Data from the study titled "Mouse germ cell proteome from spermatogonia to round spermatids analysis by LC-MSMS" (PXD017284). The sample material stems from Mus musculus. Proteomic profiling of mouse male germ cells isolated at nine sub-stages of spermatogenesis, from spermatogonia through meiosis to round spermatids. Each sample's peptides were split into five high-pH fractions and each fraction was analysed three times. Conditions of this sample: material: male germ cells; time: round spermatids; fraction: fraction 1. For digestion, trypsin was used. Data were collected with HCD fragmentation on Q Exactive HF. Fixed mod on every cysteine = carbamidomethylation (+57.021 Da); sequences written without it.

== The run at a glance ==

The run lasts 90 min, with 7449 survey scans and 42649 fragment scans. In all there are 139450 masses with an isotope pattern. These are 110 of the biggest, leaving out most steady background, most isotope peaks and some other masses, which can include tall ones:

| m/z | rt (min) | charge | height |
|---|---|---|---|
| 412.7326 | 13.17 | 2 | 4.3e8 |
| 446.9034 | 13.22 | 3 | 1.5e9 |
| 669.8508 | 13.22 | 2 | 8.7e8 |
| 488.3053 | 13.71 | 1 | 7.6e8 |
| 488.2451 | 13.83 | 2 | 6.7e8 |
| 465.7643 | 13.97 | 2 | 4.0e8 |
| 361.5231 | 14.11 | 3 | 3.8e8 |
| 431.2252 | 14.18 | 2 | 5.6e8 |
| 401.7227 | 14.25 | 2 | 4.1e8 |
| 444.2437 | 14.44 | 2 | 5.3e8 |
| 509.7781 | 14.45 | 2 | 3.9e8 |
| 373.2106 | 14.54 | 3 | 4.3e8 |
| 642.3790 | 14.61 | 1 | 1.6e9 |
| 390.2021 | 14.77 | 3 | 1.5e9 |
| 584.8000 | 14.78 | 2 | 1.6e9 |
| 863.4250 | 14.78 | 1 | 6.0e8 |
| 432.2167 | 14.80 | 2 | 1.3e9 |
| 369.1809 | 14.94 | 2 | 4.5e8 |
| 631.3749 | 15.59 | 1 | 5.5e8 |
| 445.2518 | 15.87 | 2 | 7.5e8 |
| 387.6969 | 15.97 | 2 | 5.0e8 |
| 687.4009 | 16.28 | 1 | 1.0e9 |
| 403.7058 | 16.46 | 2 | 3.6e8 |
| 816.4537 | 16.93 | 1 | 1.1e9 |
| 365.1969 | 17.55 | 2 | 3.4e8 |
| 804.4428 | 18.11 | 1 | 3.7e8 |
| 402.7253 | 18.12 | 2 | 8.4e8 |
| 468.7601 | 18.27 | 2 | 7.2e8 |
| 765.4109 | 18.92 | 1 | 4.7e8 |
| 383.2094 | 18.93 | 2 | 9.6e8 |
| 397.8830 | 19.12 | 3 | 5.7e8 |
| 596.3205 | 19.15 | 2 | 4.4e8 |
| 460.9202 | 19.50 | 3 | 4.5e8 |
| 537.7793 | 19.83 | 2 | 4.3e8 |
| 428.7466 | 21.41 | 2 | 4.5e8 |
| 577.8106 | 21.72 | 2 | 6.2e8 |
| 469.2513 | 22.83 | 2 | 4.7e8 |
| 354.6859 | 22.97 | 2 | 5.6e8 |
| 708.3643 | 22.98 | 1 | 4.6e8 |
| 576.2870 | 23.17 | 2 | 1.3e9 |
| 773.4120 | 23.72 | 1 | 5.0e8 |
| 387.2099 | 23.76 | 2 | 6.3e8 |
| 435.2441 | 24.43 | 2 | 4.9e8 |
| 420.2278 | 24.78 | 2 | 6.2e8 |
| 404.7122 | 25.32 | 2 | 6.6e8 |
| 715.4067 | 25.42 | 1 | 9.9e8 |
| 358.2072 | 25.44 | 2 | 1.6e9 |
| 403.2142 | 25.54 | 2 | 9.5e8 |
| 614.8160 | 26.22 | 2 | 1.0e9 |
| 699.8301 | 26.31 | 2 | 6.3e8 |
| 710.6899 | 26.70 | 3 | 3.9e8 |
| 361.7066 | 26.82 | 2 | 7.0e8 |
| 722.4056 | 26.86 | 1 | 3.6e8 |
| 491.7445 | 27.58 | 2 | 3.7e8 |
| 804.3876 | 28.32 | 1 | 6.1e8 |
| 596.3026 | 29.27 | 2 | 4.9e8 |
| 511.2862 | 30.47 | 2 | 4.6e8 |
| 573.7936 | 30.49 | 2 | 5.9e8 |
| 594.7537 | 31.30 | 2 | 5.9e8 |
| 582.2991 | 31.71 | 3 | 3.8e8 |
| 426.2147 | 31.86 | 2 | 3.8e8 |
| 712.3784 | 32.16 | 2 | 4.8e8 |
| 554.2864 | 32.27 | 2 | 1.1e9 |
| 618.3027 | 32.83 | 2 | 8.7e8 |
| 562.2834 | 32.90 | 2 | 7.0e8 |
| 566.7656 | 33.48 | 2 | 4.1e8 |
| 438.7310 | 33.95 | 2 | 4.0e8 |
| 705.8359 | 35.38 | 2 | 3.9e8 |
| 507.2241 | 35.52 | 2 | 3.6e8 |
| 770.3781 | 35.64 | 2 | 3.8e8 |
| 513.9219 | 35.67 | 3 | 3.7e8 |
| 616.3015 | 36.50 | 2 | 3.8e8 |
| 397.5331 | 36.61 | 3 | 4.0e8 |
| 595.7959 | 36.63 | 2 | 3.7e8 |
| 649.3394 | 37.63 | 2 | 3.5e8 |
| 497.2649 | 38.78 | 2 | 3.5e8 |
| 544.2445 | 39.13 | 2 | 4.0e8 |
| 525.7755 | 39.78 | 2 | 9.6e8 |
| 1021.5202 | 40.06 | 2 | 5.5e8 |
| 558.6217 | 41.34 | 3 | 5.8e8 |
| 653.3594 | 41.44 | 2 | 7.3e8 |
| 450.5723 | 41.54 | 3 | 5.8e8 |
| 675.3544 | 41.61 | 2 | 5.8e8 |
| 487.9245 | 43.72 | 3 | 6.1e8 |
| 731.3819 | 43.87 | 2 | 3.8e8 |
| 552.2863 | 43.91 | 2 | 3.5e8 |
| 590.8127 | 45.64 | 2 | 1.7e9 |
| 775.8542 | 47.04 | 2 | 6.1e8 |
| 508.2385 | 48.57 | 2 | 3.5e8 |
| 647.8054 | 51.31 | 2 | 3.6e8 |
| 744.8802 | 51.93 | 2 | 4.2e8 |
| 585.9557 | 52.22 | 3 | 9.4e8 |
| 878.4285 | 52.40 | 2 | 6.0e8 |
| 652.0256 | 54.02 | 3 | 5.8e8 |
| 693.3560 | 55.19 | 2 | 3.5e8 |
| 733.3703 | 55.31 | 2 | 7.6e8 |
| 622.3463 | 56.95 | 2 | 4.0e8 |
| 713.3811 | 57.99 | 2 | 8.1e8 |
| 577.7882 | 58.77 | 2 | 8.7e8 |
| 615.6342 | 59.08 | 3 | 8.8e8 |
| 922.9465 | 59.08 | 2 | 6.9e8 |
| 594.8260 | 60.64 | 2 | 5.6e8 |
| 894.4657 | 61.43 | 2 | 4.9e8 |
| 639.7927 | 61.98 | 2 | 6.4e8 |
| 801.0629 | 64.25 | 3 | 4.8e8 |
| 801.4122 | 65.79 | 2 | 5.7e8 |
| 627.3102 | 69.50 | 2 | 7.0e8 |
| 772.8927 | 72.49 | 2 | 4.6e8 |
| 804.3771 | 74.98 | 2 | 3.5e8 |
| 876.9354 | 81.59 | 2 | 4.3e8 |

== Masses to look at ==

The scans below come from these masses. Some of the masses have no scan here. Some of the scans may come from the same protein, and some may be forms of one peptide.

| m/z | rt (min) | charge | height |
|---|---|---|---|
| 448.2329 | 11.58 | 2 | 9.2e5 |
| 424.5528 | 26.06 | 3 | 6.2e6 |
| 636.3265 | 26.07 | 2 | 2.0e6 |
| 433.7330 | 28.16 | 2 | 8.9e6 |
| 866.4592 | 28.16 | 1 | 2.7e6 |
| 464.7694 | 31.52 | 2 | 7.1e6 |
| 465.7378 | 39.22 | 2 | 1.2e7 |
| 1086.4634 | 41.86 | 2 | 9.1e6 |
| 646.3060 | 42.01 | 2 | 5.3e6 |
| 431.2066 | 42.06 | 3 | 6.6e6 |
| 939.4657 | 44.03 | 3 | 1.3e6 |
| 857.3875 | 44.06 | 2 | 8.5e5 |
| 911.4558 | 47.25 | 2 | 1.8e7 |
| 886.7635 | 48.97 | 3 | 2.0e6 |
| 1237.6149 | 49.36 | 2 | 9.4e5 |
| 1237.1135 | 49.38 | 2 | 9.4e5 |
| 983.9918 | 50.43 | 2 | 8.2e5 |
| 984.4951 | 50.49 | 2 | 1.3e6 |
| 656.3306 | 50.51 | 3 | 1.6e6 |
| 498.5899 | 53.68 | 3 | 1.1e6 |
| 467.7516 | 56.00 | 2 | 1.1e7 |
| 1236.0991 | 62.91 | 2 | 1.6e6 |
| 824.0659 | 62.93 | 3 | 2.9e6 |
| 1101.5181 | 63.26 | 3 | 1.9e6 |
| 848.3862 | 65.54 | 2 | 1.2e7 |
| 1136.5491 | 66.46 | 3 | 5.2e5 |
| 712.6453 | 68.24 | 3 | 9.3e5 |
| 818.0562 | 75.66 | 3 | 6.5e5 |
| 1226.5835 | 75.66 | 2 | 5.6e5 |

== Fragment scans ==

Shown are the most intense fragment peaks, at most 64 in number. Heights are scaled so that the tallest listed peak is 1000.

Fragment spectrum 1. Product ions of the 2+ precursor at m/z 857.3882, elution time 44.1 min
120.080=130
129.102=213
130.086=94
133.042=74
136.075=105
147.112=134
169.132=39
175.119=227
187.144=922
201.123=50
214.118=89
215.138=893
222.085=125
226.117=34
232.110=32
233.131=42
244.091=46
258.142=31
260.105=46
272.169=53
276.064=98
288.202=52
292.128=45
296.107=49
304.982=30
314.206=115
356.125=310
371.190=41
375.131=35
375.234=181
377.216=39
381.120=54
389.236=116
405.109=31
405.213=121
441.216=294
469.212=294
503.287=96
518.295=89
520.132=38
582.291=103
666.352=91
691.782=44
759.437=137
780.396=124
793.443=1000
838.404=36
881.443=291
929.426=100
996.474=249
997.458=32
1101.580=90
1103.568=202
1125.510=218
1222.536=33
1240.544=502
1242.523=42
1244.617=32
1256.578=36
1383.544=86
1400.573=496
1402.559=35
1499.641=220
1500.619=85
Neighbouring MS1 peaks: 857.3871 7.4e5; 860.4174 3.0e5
Annotation: 133.04 C(cam) immonium; 136.08 Y immonium; 175.12 y1; 187.14 a2; 201.12 SL internal; 215.14 b2; 232.11 VC-28 internal; 260.11 VC internal; 276.06 CD internal; 288.20 y2; 292.13 YQ internal; 314.21 b3; 375.13 VCD internal; 375.23 y3; 405.11 CDE internal; 503.29 y4; 520.13 CDED internal; 666.35 y5; 691.78 y11-18(2+); 780.40 y6; 881.44 y7; 996.47 y8; 1125.51 y9; 1222.54 y10-18; 1240.54 y10; 1383.54 y11-17; 1400.57 y11; 1499.64 y12
Interpretation: TLVCDEDTNYQSLR
Match probability: 99%
Also possible: n/a
Source protein: ATP-dependent RNA helicase TDRD9 (Tdrd9, Q14BI7)

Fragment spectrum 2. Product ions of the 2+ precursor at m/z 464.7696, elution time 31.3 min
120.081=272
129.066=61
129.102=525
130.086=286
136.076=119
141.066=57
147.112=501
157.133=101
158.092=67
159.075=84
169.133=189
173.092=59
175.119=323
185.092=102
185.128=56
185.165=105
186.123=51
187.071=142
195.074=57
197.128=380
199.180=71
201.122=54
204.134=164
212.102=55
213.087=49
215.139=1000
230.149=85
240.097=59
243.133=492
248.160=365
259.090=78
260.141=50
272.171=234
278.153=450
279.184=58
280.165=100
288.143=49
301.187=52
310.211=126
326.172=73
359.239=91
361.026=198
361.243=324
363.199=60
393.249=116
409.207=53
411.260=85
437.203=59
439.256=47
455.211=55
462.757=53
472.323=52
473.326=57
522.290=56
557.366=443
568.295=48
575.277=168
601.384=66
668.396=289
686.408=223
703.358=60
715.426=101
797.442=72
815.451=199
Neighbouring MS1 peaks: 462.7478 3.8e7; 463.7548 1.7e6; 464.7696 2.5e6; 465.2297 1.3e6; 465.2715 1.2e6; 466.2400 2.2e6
Annotation: 129.10 y1-18; 130.09 y1-17; 147.11 y1; 169.13 PV-28 internal; 197.13 PV internal; 215.14 a2; 230.15 y2-18; 243.13 b2; 248.16 y2; 259.09 EE internal; 279.18 y5(2+); 310.21 PVI internal; 326.17 EPV internal; 361.24 y3; 411.26 PVIT internal; 439.26 EPVI internal; 455.21 EEPV internal; 557.37 y5; 568.30 b5; 668.40 y6-18; 686.41 y6; 797.44 y7-18; 815.45 y7
Interpretation: LEEPVITK
Match probability: 99%
Also possible: n/a
Source protein: ATP-dependent RNA helicase TDRD9 (Tdrd9, Q14BI7)

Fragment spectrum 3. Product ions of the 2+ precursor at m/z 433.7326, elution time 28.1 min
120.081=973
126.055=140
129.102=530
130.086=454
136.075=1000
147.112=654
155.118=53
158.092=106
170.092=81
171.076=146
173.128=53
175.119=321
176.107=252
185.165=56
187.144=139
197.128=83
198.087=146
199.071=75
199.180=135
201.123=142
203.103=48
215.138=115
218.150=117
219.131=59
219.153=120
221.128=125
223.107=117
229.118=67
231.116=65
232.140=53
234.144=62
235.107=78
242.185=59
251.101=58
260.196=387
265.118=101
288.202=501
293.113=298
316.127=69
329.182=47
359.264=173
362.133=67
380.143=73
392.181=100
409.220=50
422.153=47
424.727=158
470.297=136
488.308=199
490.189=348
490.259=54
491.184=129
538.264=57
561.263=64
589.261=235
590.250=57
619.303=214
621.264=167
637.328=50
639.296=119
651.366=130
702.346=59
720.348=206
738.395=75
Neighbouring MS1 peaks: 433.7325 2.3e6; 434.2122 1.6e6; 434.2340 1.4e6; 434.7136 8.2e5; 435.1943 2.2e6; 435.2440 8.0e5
Annotation: 129.10 y1-18; 130.09 y1-17; 136.08 Y immonium; 147.11 y1; 198.09 b2-18; 199.07 b2-17; 201.12 EV-28 internal; 223.11 SY-28 internal; 229.12 EV internal; 242.19 y2-18; 251.10 SY internal; 260.20 y2; 265.12 YE-28 internal; 293.11 YE internal; 359.26 y3; 362.13 b3-17; 380.14 SYE internal; 392.18 YEV internal; 424.73 p-18(2+); 470.30 y4-18; 488.31 y4; 490.19 b4-18; 491.18 b4-17; 589.26 b5-18; 590.25 b5-17; 651.37 y5; 702.35 b6-18; 720.35 b6; 738.40 y6
Interpretation: QSYEVLK
Match probability: 99%
Also possible: n/a
Source protein: ATP-dependent RNA helicase TDRD9 (Tdrd9, Q14BI7)

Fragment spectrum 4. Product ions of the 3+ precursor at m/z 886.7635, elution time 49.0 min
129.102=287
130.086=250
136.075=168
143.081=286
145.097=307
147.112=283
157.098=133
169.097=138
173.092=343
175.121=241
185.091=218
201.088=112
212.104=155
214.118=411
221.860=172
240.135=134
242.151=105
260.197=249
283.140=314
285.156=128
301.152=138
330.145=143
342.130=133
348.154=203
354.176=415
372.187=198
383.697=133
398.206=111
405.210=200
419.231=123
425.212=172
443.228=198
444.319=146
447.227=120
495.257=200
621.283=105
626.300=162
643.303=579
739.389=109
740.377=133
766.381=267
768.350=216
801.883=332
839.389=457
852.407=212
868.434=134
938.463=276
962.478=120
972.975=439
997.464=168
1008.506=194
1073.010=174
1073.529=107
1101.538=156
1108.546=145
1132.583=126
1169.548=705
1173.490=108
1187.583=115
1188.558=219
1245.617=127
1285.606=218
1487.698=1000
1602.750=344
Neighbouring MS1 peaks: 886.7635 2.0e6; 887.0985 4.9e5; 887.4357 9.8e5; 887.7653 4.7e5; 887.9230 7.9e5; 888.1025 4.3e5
Annotation: 129.10 y1-18; 130.09 y1-17; 143.08 b2; 145.10 AT-28 internal; 147.11 y1; 173.09 AT internal; 201.09 AE internal; 214.12 b3; 242.15 AGI internal; 260.20 y2; 285.16 b4; 301.15 AAAS internal; 354.18 b5-18; 372.19 b5; 425.21 b6-18; 443.23 b6; 444.32 y4; 643.30 b8; 801.88 y15(2+); 852.41 y16(2+); 972.98 y19(2+); 1008.51 y20(2+); 1073.01 y21(2+); 1108.55 y22(2+); 1187.58 y24(2+); 1285.61 y27-17(2+); 1487.70 y14-18; 1602.75 y15
Interpretation: AAAASAAEAGIATPGTEGERDSDDALLK
Match probability: 90%
Also possible: n/a
Source protein: a variant or close relative of 26S proteasome non-ATPase regulatory subunit 4 (Psmd4, O35226)

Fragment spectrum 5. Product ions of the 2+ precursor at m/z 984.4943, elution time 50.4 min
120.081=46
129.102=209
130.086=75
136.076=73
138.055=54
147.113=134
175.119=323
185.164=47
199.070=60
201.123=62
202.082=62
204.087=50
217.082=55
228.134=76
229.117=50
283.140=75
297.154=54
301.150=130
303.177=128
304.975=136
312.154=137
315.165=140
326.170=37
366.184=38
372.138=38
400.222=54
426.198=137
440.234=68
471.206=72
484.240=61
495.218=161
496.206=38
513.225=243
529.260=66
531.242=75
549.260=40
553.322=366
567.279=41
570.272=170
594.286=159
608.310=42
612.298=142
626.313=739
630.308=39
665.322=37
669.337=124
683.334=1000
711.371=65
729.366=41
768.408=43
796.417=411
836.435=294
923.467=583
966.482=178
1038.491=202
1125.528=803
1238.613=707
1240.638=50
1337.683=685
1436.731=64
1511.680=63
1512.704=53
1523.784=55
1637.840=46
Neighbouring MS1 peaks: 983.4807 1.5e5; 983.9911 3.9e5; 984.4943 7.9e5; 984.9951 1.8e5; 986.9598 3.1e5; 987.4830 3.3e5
Annotation: 175.12 y1; 199.07 b2-18; 201.12 SI internal; 202.08 NS internal; 217.08 b2; 228.13 IN internal; 229.12 DL internal; 283.14 NSV-18 internal; 297.15 SIN-18 internal; 301.15 NSV internal; 303.18 y2; 312.15 b3-18; 315.17 SIN internal; 426.20 b4-18; 440.23 y3; 513.23 b5-18; 531.24 b5; 553.32 y4; 612.30 b6-18; 630.31 b6; 669.34 y12(2+); 711.37 b7-18; 729.37 b7; 836.44 y7; 923.47 y8; 1038.49 y9; 1125.53 y10; 1238.61 y11; 1337.68 y12; 1436.73 y13; 1523.78 y14; 1637.84 y15
Interpretation: ESINSVVISDSPADLHQR with an M+1 precursor
Match probability: 99%
Also possible: n/a
Source protein: ATP-dependent RNA helicase TDRD9 (Tdrd9, Q14BI7)

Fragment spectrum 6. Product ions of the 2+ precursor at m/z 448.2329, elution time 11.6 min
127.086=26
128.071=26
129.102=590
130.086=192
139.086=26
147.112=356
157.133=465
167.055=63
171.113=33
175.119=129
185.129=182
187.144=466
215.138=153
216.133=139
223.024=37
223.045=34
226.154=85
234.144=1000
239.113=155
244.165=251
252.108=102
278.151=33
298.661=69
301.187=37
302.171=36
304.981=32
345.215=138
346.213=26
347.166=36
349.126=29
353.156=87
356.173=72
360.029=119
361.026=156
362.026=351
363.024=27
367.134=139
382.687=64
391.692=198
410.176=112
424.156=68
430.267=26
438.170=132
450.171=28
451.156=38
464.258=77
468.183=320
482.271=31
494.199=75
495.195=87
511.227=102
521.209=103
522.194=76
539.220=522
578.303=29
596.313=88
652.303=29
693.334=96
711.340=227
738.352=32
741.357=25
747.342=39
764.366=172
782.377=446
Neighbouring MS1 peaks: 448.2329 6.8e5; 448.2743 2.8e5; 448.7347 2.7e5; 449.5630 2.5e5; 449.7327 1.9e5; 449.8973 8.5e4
Annotation: 129.10 y1-18; 130.09 y1-17; 147.11 y1; 157.13 a2; 185.13 b2; 226.15 y2-18; 244.17 y2; 298.66 y5(2+); 345.22 y3; 347.17 y6-18(2+); 353.16 NHT internal; 356.17 y6(2+); 367.13 DNH internal; 382.69 y7-18(2+); 391.69 y7(2+); 438.17 ADNH internal; 464.26 y4-18; 468.18 DNHT internal; 482.27 y4; 578.30 y5-18; 596.31 y5; 652.30 b6; 693.33 y6-18; 711.34 y6; 764.37 y7-18; 782.38 y7
Interpretation: IADNHTPK
Match probability: 99%
Also possible: n/a
Source protein: Small ubiquitin-related modifier 1 (Sumo1, P63166)

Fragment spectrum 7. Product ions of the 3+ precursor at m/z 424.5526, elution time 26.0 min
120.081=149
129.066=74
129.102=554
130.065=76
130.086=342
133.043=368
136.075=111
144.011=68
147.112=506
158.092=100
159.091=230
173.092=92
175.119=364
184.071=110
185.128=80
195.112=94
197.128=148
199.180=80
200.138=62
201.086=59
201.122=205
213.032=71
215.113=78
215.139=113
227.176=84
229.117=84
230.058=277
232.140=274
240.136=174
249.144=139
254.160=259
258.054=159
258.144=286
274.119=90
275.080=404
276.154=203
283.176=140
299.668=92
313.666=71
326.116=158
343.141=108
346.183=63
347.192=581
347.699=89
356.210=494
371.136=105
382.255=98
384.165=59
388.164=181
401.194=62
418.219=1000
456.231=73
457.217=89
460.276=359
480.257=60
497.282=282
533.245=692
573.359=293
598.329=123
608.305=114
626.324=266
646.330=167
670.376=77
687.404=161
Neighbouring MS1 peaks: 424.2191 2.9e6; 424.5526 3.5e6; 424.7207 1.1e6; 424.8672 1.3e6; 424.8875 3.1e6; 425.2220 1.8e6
Annotation: 158.09 y1-17; 159.09 W immonium; 175.12 y1; 215.11 y2-17; 232.14 y2; 249.14 b4(2+); 254.16 b2; 313.67 b5(2+); 382.26 b3; 401.19 y3-17; 418.22 y3; 480.26 b4-17; 497.28 b4; 533.25 y4; 598.33 a5; 626.32 b5; 646.33 y5
Interpretation: RPKDELDWGR
Match probability: 99%
Also possible: n/a
Source protein: ATP-dependent RNA helicase TDRD9 (Tdrd9, Q14BI7)

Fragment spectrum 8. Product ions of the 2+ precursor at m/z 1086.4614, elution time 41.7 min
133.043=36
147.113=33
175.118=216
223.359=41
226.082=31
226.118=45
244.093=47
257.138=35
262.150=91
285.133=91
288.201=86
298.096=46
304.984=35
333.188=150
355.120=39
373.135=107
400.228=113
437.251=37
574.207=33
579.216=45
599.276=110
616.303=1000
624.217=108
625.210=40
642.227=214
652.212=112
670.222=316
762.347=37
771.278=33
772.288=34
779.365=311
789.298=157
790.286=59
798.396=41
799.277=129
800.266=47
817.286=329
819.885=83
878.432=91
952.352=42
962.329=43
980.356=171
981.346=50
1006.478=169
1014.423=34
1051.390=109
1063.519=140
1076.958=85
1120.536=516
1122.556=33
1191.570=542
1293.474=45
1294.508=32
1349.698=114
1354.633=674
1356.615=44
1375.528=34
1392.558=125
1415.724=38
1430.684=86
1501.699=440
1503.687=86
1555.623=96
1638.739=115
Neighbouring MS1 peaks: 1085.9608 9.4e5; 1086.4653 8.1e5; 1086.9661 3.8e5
Annotation: none
Interpretation: no confident match

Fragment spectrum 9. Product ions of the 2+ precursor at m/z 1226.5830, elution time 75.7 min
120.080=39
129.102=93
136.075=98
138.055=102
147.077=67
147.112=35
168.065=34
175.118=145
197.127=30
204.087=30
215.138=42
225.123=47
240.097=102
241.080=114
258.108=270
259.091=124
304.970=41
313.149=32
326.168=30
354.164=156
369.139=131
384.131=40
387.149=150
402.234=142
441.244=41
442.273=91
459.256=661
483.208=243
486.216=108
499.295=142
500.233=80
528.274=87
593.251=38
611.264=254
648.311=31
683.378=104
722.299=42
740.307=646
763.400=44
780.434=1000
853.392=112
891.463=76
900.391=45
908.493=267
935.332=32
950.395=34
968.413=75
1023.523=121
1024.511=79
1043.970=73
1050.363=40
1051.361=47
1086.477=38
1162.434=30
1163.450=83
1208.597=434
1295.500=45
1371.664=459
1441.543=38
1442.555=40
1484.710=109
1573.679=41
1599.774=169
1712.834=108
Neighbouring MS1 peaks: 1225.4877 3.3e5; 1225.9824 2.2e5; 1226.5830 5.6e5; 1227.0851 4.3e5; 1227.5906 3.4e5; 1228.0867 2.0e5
Annotation: 136.08 Y immonium; 175.12 y1; 197.13 a2; 225.12 b2; 240.10 EQ-18 internal; 241.08 EE-18 internal; 258.11 EQ internal; 259.09 EE internal; 326.17 a3; 354.16 b3; 369.14 EEQ-18 internal; 387.15 EEQ internal; 442.27 y4; 483.21 b4; 486.22 QELD internal; 499.30 y5; 500.23 LEEQ internal; 593.25 b5-18; 611.26 b5; 683.38 y7; 722.30 b6-18; 740.31 b6; 763.40 y8-17; 780.43 y8; 853.39 b7; 891.46 y9-17; 908.49 y9; 950.40 b8-18; 968.41 b8; 1023.52 y10; 1208.60 y12; 1371.66 y13; 1599.77 y15; 1712.83 y16
Interpretation: [Gln->pyro-Glu]-QLEEQELDIYGQDQPPSGPGLR
Match probability: 99%
Also possible: n/a
Source protein: ATP-dependent RNA helicase TDRD9 (Tdrd9, Q14BI7)

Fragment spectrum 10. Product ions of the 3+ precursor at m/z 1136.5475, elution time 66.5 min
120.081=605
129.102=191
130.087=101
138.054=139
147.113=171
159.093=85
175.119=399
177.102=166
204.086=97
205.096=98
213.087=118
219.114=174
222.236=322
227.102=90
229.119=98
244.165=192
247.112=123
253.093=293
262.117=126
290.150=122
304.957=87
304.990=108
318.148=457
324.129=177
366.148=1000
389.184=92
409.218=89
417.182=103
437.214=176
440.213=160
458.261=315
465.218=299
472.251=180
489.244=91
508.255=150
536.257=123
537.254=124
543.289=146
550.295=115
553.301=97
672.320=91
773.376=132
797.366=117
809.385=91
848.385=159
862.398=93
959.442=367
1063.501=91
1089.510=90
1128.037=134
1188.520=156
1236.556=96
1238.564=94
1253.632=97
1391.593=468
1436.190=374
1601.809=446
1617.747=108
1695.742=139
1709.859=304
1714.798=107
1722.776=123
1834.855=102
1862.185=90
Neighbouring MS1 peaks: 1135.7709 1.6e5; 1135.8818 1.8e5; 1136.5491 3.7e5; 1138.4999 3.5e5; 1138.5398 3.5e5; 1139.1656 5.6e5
Annotation: 120.08 F immonium; 129.10 y1-18; 130.09 y1-17; 147.11 y1; 219.11 b2; 244.17 y2; 318.15 AM[Oxidation]V internal; 366.15 b3; 389.18 AM[Oxidation]VA internal; 440.21 PDVQ internal; 465.22 b4; 472.25 y4; 508.26 a5; 536.26 b5; 543.29 y5; 553.30 PDVQI internal; 672.32 y6; 773.38 y7; 809.39 y15(2+); 959.44 y9; 1391.59 y13; 1617.75 y15
Interpretation: FAM[Oxidation]VAPDVQIEDGKGTILISSEEGETEANNPK with an M+2 precursor
Match probability: 70%
Also possible: FAM[Oxidation]VAPDVQ[Deamidated]IEDGKGTILISSEEGETEANNPK with an M+1 precursor (confidence 20%)
Source protein: SUMO-activating enzyme subunit 2 (Uba2, Q9Z1F9)

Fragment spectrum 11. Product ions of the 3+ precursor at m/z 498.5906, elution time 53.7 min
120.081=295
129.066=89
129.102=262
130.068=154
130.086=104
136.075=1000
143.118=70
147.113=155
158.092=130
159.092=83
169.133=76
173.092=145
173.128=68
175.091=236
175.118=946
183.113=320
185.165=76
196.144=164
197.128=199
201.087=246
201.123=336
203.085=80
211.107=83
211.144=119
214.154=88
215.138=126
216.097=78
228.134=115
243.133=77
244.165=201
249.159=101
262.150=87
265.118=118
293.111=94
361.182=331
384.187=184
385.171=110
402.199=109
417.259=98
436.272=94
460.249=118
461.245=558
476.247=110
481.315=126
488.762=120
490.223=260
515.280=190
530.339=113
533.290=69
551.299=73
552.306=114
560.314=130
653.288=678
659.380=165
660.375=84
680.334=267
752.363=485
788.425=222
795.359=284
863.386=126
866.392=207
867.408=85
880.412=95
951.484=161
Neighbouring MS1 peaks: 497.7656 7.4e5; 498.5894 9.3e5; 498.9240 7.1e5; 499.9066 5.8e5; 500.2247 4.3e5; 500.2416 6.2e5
Annotation: 136.08 Y immonium; 158.09 y1-17; 175.12 y1; 201.12 a2; 211.11 b2-18; 417.26 y3; 476.25 y7(2+); 530.34 y4; 659.38 y5; 788.43 y6; 951.48 y7
Interpretation: EVAELYEELKNR with an M+1 precursor
Match probability: 99%
Also possible: n/a
Source protein: ATP-dependent RNA helicase TDRD9 (Tdrd9, Q14BI7)

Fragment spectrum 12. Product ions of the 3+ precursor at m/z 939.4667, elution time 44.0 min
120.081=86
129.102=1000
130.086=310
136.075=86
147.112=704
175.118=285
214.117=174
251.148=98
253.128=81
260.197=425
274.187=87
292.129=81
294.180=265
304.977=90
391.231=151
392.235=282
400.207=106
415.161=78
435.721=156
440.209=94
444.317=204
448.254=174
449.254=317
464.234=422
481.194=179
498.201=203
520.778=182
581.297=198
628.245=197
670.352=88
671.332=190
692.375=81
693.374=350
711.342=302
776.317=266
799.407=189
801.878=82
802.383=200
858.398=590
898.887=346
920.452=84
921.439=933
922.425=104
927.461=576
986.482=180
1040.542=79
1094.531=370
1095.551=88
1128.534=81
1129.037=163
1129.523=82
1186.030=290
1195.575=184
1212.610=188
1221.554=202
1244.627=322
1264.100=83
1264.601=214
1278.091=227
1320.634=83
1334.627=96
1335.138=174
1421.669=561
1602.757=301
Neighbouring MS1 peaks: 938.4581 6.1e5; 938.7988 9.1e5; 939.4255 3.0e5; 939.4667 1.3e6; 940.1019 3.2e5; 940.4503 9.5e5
Annotation: 129.10 y1-18; 130.09 y1-17; 147.11 y1; 214.12 AAA internal; 260.20 y2; 400.21 b9(2+); 435.72 b10(2+); 444.32 y4; 464.23 b11(2+); 520.78 b12(2+); 581.30 y10(2+); 670.35 b8; 799.41 b9; 801.88 y15(2+); 802.38 y15(2+)+i; 927.46 b11; 1040.54 b12; 1128.53 b24(2+); 1129.04 b24(2+)+i; 1186.03 b25(2+); 1212.61 b14; 1221.55 b26(2+); 1278.09 b27(2+); 1320.63 y28-18(2+); 1334.63 b28(2+); 1335.14 b28(2+)+i; 1602.76 y15
Interpretation: RAAAASAAEAGIATPGTEGERDSDDALLK with an M+2 precursor
Match probability: 90%
Also possible: n/a
Source protein: a variant or close relative of 26S proteasome non-ATPase regulatory subunit 4 (Psmd4, O35226)

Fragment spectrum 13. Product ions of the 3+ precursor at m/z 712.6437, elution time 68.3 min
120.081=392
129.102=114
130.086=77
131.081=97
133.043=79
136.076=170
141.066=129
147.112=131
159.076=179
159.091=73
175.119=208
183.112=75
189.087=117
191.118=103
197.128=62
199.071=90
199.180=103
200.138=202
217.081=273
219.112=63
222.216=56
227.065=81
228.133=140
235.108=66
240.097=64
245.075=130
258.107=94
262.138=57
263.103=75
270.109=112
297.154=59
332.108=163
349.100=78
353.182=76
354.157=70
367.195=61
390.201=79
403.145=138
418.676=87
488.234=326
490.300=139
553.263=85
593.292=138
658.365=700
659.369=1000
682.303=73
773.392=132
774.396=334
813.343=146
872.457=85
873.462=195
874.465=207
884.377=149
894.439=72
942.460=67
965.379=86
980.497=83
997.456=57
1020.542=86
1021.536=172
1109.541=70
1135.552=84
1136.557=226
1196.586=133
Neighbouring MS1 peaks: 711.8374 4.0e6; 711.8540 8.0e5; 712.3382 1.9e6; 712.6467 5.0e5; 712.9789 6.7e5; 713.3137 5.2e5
Annotation: 120.08 F immonium; 129.10 y1-18; 130.09 y1-17; 133.04 C(cam) immonium; 136.08 Y immonium; 147.11 y1; 191.12 a2; 219.11 b2; 390.20 y4; 553.26 y5; 682.30 y6; 813.34 y7; 884.38 y8; 997.46 y9
Interpretation: AFTEASDGSLCLAMEYGGEK
Match probability: 90%
Also possible: n/a
Source protein: Lymphokine-activated killer T-cell-originated protein kinase (Pbk, Q9JJ78)
Probably co-isolated: ASEDFVDPWTVR, 2+, precursor 711.34. Ions: 159.08 b2; 175.12 y1; 403.15 b4; 658.37 y5; 773.39 y6; 872.46 y7

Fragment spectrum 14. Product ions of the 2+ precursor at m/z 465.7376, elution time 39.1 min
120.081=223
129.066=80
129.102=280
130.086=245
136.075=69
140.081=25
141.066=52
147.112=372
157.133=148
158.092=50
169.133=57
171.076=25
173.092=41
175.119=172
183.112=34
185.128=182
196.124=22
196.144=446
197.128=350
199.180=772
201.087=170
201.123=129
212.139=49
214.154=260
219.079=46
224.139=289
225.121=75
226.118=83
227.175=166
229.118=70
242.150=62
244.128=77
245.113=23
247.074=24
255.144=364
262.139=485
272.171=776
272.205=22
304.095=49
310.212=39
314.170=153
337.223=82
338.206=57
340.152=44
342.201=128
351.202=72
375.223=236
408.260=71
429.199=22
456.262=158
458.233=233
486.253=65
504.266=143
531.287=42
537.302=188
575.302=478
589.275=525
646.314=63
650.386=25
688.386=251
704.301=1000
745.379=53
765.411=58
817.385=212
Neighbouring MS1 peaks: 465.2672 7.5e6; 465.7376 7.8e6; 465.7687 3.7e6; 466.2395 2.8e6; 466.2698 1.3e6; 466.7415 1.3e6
Annotation: 158.09 y1-17; 175.12 y1; 199.18 a2; 227.18 b2; 255.14 y2-17; 272.17 y2; 304.10 DMG internal; 342.20 b3; 458.23 y4; 589.28 y5; 704.30 y6; 817.39 y7
Interpretation: LLDMGEPR
Match probability: 99%
Also possible: n/a
Source protein: ATP-dependent RNA helicase TDRD9 (Tdrd9, Q14BI7)

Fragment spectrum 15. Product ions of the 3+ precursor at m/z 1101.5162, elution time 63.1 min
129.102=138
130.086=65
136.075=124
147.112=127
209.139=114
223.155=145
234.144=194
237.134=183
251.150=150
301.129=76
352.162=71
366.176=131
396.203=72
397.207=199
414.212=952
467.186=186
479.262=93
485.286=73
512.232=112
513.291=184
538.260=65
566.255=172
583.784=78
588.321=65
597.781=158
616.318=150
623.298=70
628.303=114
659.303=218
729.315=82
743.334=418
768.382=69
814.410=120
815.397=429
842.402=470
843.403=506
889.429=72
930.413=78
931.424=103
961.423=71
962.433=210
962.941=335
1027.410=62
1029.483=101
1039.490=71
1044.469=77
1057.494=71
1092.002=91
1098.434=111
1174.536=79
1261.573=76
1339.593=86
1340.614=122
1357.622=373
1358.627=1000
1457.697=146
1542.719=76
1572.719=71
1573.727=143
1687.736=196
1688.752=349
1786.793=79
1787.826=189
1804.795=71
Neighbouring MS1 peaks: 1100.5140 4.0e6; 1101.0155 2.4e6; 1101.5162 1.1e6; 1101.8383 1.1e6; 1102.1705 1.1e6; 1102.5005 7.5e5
Annotation: 129.10 y1-18; 130.09 y1-17; 147.11 y1; 889.43 y8-18; 930.41 b9; 931.42 b9+i; 1261.57 b12; 1357.62 b13-17; 1358.63 b13-17+i
Interpretation: MASNNDPTVISMIERHLCDLPETNTSDLK with an M+1 precursor
Match probability: 25%
Also possible: n/a

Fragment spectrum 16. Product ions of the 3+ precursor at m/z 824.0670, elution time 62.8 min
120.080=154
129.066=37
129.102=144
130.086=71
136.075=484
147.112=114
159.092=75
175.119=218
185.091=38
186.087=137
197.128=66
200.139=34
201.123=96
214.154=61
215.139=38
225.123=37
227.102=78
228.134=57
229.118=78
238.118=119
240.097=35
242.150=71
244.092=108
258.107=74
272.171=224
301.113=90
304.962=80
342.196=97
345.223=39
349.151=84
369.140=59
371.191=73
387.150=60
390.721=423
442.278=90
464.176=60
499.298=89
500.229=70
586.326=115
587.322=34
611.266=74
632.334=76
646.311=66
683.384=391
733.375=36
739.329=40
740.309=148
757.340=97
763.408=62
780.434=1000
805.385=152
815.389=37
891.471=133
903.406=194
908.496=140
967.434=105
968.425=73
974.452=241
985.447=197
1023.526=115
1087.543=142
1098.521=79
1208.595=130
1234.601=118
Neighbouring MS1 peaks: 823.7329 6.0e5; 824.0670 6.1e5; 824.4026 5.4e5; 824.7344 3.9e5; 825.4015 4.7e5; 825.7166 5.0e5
Annotation: 136.08 Y immonium; 175.12 y1; 185.09 PS internal; 186.09 GQ internal; 201.12 LD-28 internal; 214.15 a2; 225.12 b2-17; 229.12 LD internal; 240.10 EQ-18 internal; 242.15 b2; 244.09 QD internal; 258.11 EQ internal; 301.11 GQD internal; 342.20 y7(2+); 345.22 y3; 349.15 YGQ internal; 369.14 EEQ-18 internal; 371.19 b3; 387.15 EEQ internal; 390.72 y8(2+); 442.28 y4; 464.18 YGQD internal; 499.30 y5; 500.23 b4; 586.33 y6; 611.27 b5-17; 683.38 y7; 739.33 b6-18; 740.31 b6-17; 757.34 b6; 763.41 y8-17; 780.43 y8; 891.47 y9-17; 908.50 y9; 967.43 b8-18; 968.43 b8-17; 985.45 b8; 1023.53 y10; 1098.52 b9; 1208.60 y12
Interpretation: QLEEQELDIYGQDQPPSGPGLR with an M+1 precursor
Match probability: 99%
Also possible: n/a
Source protein: ATP-dependent RNA helicase TDRD9 (Tdrd9, Q14BI7)

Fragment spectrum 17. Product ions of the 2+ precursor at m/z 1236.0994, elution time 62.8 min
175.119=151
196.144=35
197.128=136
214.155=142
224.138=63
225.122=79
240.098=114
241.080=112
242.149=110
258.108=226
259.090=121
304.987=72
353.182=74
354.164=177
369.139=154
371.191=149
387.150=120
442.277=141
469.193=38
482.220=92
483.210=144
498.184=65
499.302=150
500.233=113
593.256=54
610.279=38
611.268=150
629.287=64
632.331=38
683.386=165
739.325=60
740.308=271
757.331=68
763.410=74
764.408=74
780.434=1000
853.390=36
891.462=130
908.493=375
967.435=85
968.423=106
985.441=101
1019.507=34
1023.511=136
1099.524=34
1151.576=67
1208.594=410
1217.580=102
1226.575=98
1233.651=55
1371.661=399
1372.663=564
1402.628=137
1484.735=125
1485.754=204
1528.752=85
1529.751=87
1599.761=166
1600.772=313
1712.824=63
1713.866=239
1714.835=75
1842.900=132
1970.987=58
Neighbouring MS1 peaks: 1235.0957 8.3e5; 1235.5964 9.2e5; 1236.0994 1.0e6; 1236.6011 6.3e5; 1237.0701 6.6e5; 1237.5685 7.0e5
Annotation: 175.12 y1; 214.16 a2; 224.14 b2-18; 225.12 b2-17; 240.10 EQ-18 internal; 241.08 EE-18 internal; 242.15 b2; 258.11 EQ internal; 259.09 EE internal; 353.18 b3-18; 354.16 b3-17; 369.14 EEQ-18 internal; 371.19 b3; 387.15 EEQ internal; 442.28 y4; 482.22 b4-18; 483.21 b4-17; 499.30 y5; 500.23 b4; 610.28 b5-18; 611.27 b5-17; 683.39 y7; 739.33 b6-18; 740.31 b6-17; 757.33 b6; 763.41 y8-17; 764.41 y8-17+i; 780.43 y8; 853.39 b7-17; 891.46 y9-17; 908.49 y9; 967.44 b8-18; 968.42 b8-17; 985.44 b8; 1023.51 y10; 1151.58 y11; 1208.59 y12; 1226.58 p-17(2+); 1371.66 y13; 1372.66 y13+i; 1484.74 y14; 1599.76 y15; 1600.77 y15+i
Interpretation: QLEEQELDIYGQDQPPSGPGLR with an M+2 precursor
Match probability: 99%
Also possible: n/a
Source protein: ATP-dependent RNA helicase TDRD9 (Tdrd9, Q14BI7)

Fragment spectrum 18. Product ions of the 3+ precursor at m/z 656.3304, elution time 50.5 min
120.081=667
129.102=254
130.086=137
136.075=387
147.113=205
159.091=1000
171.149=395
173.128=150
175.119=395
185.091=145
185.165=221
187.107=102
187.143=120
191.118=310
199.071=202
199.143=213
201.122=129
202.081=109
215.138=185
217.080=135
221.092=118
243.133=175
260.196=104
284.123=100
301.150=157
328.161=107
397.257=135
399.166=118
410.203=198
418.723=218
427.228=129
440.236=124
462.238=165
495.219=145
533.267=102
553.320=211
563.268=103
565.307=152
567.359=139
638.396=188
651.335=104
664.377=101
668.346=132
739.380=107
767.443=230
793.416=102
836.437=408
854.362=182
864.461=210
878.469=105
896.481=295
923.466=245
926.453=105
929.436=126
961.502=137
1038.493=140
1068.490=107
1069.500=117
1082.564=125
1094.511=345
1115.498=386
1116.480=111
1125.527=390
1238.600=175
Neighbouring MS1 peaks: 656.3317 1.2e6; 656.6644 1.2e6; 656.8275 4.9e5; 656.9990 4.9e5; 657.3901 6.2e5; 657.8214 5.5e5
Annotation: 175.12 y1; 199.07 b2-18; 217.08 b2; 284.12 PAD internal; 301.15 NSV internal; 410.20 y7-17(2+); 418.72 y7(2+); 440.24 y3; 462.24 y8(2+); 553.32 y4; 563.27 y10(2+); 668.35 y5; 739.38 y6; 836.44 y7; 923.47 y8; 1038.49 y9; 1125.53 y10; 1238.60 y11
Interpretation: ESINSVVISDSPADLHQR
Match probability: 99%
Also possible: n/a
Source protein: ATP-dependent RNA helicase TDRD9 (Tdrd9, Q14BI7)

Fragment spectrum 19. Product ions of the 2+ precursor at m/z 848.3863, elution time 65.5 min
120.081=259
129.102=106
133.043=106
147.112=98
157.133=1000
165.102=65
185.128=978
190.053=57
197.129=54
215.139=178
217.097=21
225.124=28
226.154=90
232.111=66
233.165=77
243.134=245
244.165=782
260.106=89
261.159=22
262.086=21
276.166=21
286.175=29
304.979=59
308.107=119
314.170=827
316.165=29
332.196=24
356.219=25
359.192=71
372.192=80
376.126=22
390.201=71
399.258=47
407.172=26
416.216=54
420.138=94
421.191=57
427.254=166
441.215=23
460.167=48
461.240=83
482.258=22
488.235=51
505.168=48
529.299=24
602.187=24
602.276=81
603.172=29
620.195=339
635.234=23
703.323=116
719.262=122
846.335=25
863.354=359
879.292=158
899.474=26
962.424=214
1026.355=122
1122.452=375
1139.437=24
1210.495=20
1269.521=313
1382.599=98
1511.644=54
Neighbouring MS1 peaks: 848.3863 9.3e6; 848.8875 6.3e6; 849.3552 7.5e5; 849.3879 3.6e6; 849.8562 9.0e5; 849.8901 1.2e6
Annotation: 120.08 F immonium; 129.10 y1-18; 133.04 C(cam) immonium; 147.11 y1; 157.13 a2; 185.13 b2; 215.14 IE-28 internal; 225.12 IE-18 internal; 226.15 y2-18; 232.11 CV-28 internal; 233.17 LF-28 internal; 243.13 IE internal; 244.17 y2; 260.11 CV internal; 261.16 LF internal; 262.09 CT internal; 286.18 a3; 308.11 FC internal; 314.17 b3; 356.22 IEL internal; 359.19 y3; 372.19 ELF-18 internal; 376.13 CTN internal; 390.20 ELF internal; 399.26 a4; 407.17 FCV internal; 420.14 CVC internal; 421.19 LFC internal; 427.25 b4; 460.17 TNED internal; 488.24 y4; 505.17 CTNE internal; 602.28 y5; 703.32 y6; 846.34 y7-17; 863.35 y7; 962.42 y8; 1122.45 y9; 1269.52 y10; 1382.60 y11; 1511.64 y12
Interpretation: AIELFCVCTNEDPK
Match probability: 99%
Also possible: n/a
Source protein: Lymphokine-activated killer T-cell-originated protein kinase (Pbk, Q9JJ78)

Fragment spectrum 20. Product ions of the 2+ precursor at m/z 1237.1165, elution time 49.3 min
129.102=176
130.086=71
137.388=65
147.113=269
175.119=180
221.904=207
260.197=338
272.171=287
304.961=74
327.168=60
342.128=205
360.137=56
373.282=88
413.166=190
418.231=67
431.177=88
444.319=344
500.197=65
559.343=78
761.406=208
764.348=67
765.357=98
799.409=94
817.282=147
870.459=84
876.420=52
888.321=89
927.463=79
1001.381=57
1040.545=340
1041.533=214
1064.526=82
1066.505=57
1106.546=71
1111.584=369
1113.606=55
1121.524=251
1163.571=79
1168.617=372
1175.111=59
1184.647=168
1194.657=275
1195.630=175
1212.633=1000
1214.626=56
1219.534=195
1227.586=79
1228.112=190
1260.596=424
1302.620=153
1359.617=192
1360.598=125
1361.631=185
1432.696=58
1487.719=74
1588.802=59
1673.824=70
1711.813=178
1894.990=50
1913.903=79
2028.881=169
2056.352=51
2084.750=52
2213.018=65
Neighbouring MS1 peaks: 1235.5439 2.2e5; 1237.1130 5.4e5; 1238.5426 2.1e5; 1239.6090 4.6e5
Annotation: 129.10 y1-18; 130.09 y1-17; 147.11 y1; 260.20 y2; 327.17 ATPG internal; 373.28 y3; 444.32 y4; 500.20 PGTED internal; 559.34 y5; 761.41 y7; 799.41 b9; 870.46 b10; 876.42 y8; 927.46 b11; 1040.55 b12; 1111.58 b13; 1163.57 b25(2+); 1195.63 b14-17; 1212.63 b14; 1227.59 p-18(2+); 1228.11 p-17(2+); 1260.60 y12; 1361.63 y13; 1432.70 y14; 1673.82 y17; 1711.81 b19; 1913.90 b21; 2028.88 b22; 2213.02 b24
Interpretation: RAAAASAAEAGIATPGTEDSDDALLK with an M+1 precursor
Match probability: 99%
Also possible: n/a
Source protein: 26S proteasome non-ATPase regulatory subunit 4 (Psmd4, O35226)

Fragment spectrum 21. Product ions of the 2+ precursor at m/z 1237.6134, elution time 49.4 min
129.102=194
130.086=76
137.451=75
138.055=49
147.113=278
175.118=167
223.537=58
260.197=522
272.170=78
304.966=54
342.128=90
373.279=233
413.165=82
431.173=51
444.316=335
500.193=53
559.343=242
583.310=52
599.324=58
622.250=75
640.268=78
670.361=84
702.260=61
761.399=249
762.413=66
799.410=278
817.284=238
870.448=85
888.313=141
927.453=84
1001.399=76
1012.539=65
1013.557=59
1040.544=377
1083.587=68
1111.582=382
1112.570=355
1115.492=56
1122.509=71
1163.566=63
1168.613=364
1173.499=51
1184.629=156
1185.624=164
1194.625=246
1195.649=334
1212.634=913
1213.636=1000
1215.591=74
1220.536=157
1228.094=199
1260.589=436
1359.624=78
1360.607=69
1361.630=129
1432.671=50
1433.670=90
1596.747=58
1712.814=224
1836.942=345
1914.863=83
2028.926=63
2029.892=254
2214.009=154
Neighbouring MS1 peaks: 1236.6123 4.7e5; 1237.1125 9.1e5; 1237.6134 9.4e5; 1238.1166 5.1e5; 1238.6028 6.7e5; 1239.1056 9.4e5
Annotation: 129.10 y1-18; 130.09 y1-17; 147.11 y1; 260.20 y2; 373.28 y3; 444.32 y4; 559.34 y5; 599.32 b7; 670.36 b8; 761.40 y7; 799.41 b9; 870.45 b10; 927.45 b11; 1040.54 b12; 1083.59 a13; 1111.58 b13; 1163.57 b25(2+); 1184.63 a14; 1185.62 a14+i; 1194.63 b14-18; 1212.63 b14; 1213.64 b14+i; 1228.09 p-17(2+); 1260.59 y12; 1361.63 y13; 1432.67 y14; 1433.67 y14+i; 2028.93 b22
Interpretation: RAAAASAAEAGIATPGTEDSDDALLK with an M+2 precursor
Match probability: 99%
Also possible: n/a
Source protein: 26S proteasome non-ATPase regulatory subunit 4 (Psmd4, O35226)

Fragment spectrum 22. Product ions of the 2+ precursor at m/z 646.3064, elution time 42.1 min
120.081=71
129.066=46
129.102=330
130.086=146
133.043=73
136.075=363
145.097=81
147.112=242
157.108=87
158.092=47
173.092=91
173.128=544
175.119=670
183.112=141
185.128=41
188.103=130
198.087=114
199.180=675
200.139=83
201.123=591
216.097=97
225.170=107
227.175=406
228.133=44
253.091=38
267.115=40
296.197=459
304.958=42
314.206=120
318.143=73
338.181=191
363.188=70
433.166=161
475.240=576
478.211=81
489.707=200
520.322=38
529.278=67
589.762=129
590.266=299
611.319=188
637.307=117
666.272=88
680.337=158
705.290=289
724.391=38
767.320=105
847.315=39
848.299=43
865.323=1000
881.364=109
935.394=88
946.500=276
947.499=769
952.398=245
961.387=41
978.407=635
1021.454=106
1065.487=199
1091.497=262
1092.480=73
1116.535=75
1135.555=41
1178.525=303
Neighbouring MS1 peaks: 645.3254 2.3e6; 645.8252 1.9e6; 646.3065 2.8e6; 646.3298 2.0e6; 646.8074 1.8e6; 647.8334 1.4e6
Annotation: 133.04 C(cam) immonium; 136.08 Y immonium; 157.11 y1-18; 158.09 y1-17; 173.13 a2; 175.12 y1; 183.11 b2-18; 201.12 b2; 253.09 DH internal; 296.20 b3-18; 314.21 b3; 338.18 y2; 433.17 y6(2+); 475.24 y3; 489.71 y7(2+); 589.76 y9(2+); 590.27 y4; 637.31 p-18(2+); 705.29 y5; 847.32 y6-18; 848.30 y6-17; 865.32 y6; 961.39 y7-17; 978.41 y7; 1091.50 y8; 1178.53 y9
Interpretation: ISLLCDDHYR
Match probability: 99%
Also possible: n/a
Source protein: Lymphokine-activated killer T-cell-originated protein kinase (Pbk, Q9JJ78)
Probably co-isolated: ILIANTGMDTDK, 2+, precursor 646.33. Ions: 147.11 y1; 227.18 b2; 363.19 y3; 478.21 y4; 666.27 y6; 767.32 y7; 881.36 y8; 952.40 y9; 1065.49 y10

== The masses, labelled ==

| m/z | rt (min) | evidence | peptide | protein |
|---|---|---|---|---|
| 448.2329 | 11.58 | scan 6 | IADNHTPK | Sumo1 |
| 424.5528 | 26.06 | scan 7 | RPKDELDWGR | Tdrd9 |
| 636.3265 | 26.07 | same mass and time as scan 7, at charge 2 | RPKDELDWGR | Tdrd9 |
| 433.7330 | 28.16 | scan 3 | QSYEVLK | Tdrd9 |
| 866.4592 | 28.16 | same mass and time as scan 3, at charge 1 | QSYEVLK | Tdrd9 |
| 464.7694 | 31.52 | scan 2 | LEEPVITK | Tdrd9 |
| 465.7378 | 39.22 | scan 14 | LLDMGEPR | Tdrd9 |
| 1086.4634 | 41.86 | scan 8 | unassigned | - |
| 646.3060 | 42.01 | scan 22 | ISLLCDDHYR | Pbk |
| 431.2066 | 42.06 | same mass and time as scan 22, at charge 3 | ISLLCDDHYR | Pbk |
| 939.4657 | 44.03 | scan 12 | RAAAASAAEAGIATPGTEGERDSDDALLK with an M+2 precursor | a variant or close relative of Psmd4 |
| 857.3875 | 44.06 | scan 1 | TLVCDEDTNYQSLR | Tdrd9 |
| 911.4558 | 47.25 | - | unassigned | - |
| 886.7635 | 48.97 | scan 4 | AAAASAAEAGIATPGTEGERDSDDALLK | a variant or close relative of Psmd4 |
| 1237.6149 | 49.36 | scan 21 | RAAAASAAEAGIATPGTEDSDDALLK with an M+2 precursor | Psmd4 |
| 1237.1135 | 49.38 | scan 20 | RAAAASAAEAGIATPGTEDSDDALLK with an M+1 precursor | Psmd4 |
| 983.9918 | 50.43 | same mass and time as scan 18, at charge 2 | ESINSVVISDSPADLHQR | Tdrd9 |
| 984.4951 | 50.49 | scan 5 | ESINSVVISDSPADLHQR with an M+1 precursor | Tdrd9 |
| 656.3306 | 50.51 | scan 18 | ESINSVVISDSPADLHQR | Tdrd9 |
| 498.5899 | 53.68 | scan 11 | EVAELYEELKNR with an M+1 precursor | Tdrd9 |
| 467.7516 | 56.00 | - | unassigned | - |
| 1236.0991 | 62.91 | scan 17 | QLEEQELDIYGQDQPPSGPGLR with an M+2 precursor | Tdrd9 |
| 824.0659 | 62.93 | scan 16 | QLEEQELDIYGQDQPPSGPGLR with an M+1 precursor | Tdrd9 |
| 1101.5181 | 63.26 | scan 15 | MASNNDPTVISMIERHLCDLPETNTSDLK with an M+1 precursor (only a guess) | - |
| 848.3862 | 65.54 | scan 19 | AIELFCVCTNEDPK | Pbk |
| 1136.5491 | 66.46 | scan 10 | FAM[Oxidation]VAPDVQIEDGKGTILISSEEGETEANNPK with an M+2 precursor (uncertain) | Uba2 |
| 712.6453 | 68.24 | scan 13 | AFTEASDGSLCLAMEYGGEK | Pbk |
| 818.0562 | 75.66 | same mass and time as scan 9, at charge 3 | [Gln->pyro-Glu]-QLEEQELDIYGQDQPPSGPGLR | Tdrd9 |
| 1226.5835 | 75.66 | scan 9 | [Gln->pyro-Glu]-QLEEQELDIYGQDQPPSGPGLR | Tdrd9 |

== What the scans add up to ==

- Scans 1, 2, 3, 5, 7, 9, 11, 14, 16, 17 and 18: 8 peptides of ATP-dependent RNA helicase TDRD9 (Tdrd9, Q14BI7). These scans cover residues 91-112, 344-351, 469-482, 541-548, 683-692, 703-714, 1096-1102 and 1178-1195 of its 1383 residues.
- Scans 4, 12, 20 and 21: 3 peptides of 26S proteasome non-ATPase regulatory subunit 4 (Psmd4, O35226) or of its close relatives.
- Scans 13, 19 and 22: 3 peptides of Lymphokine-activated killer T-cell-originated protein kinase (Pbk, Q9JJ78). These scans cover residues 65-74, 101-120 and 292-305 of its 330 residues.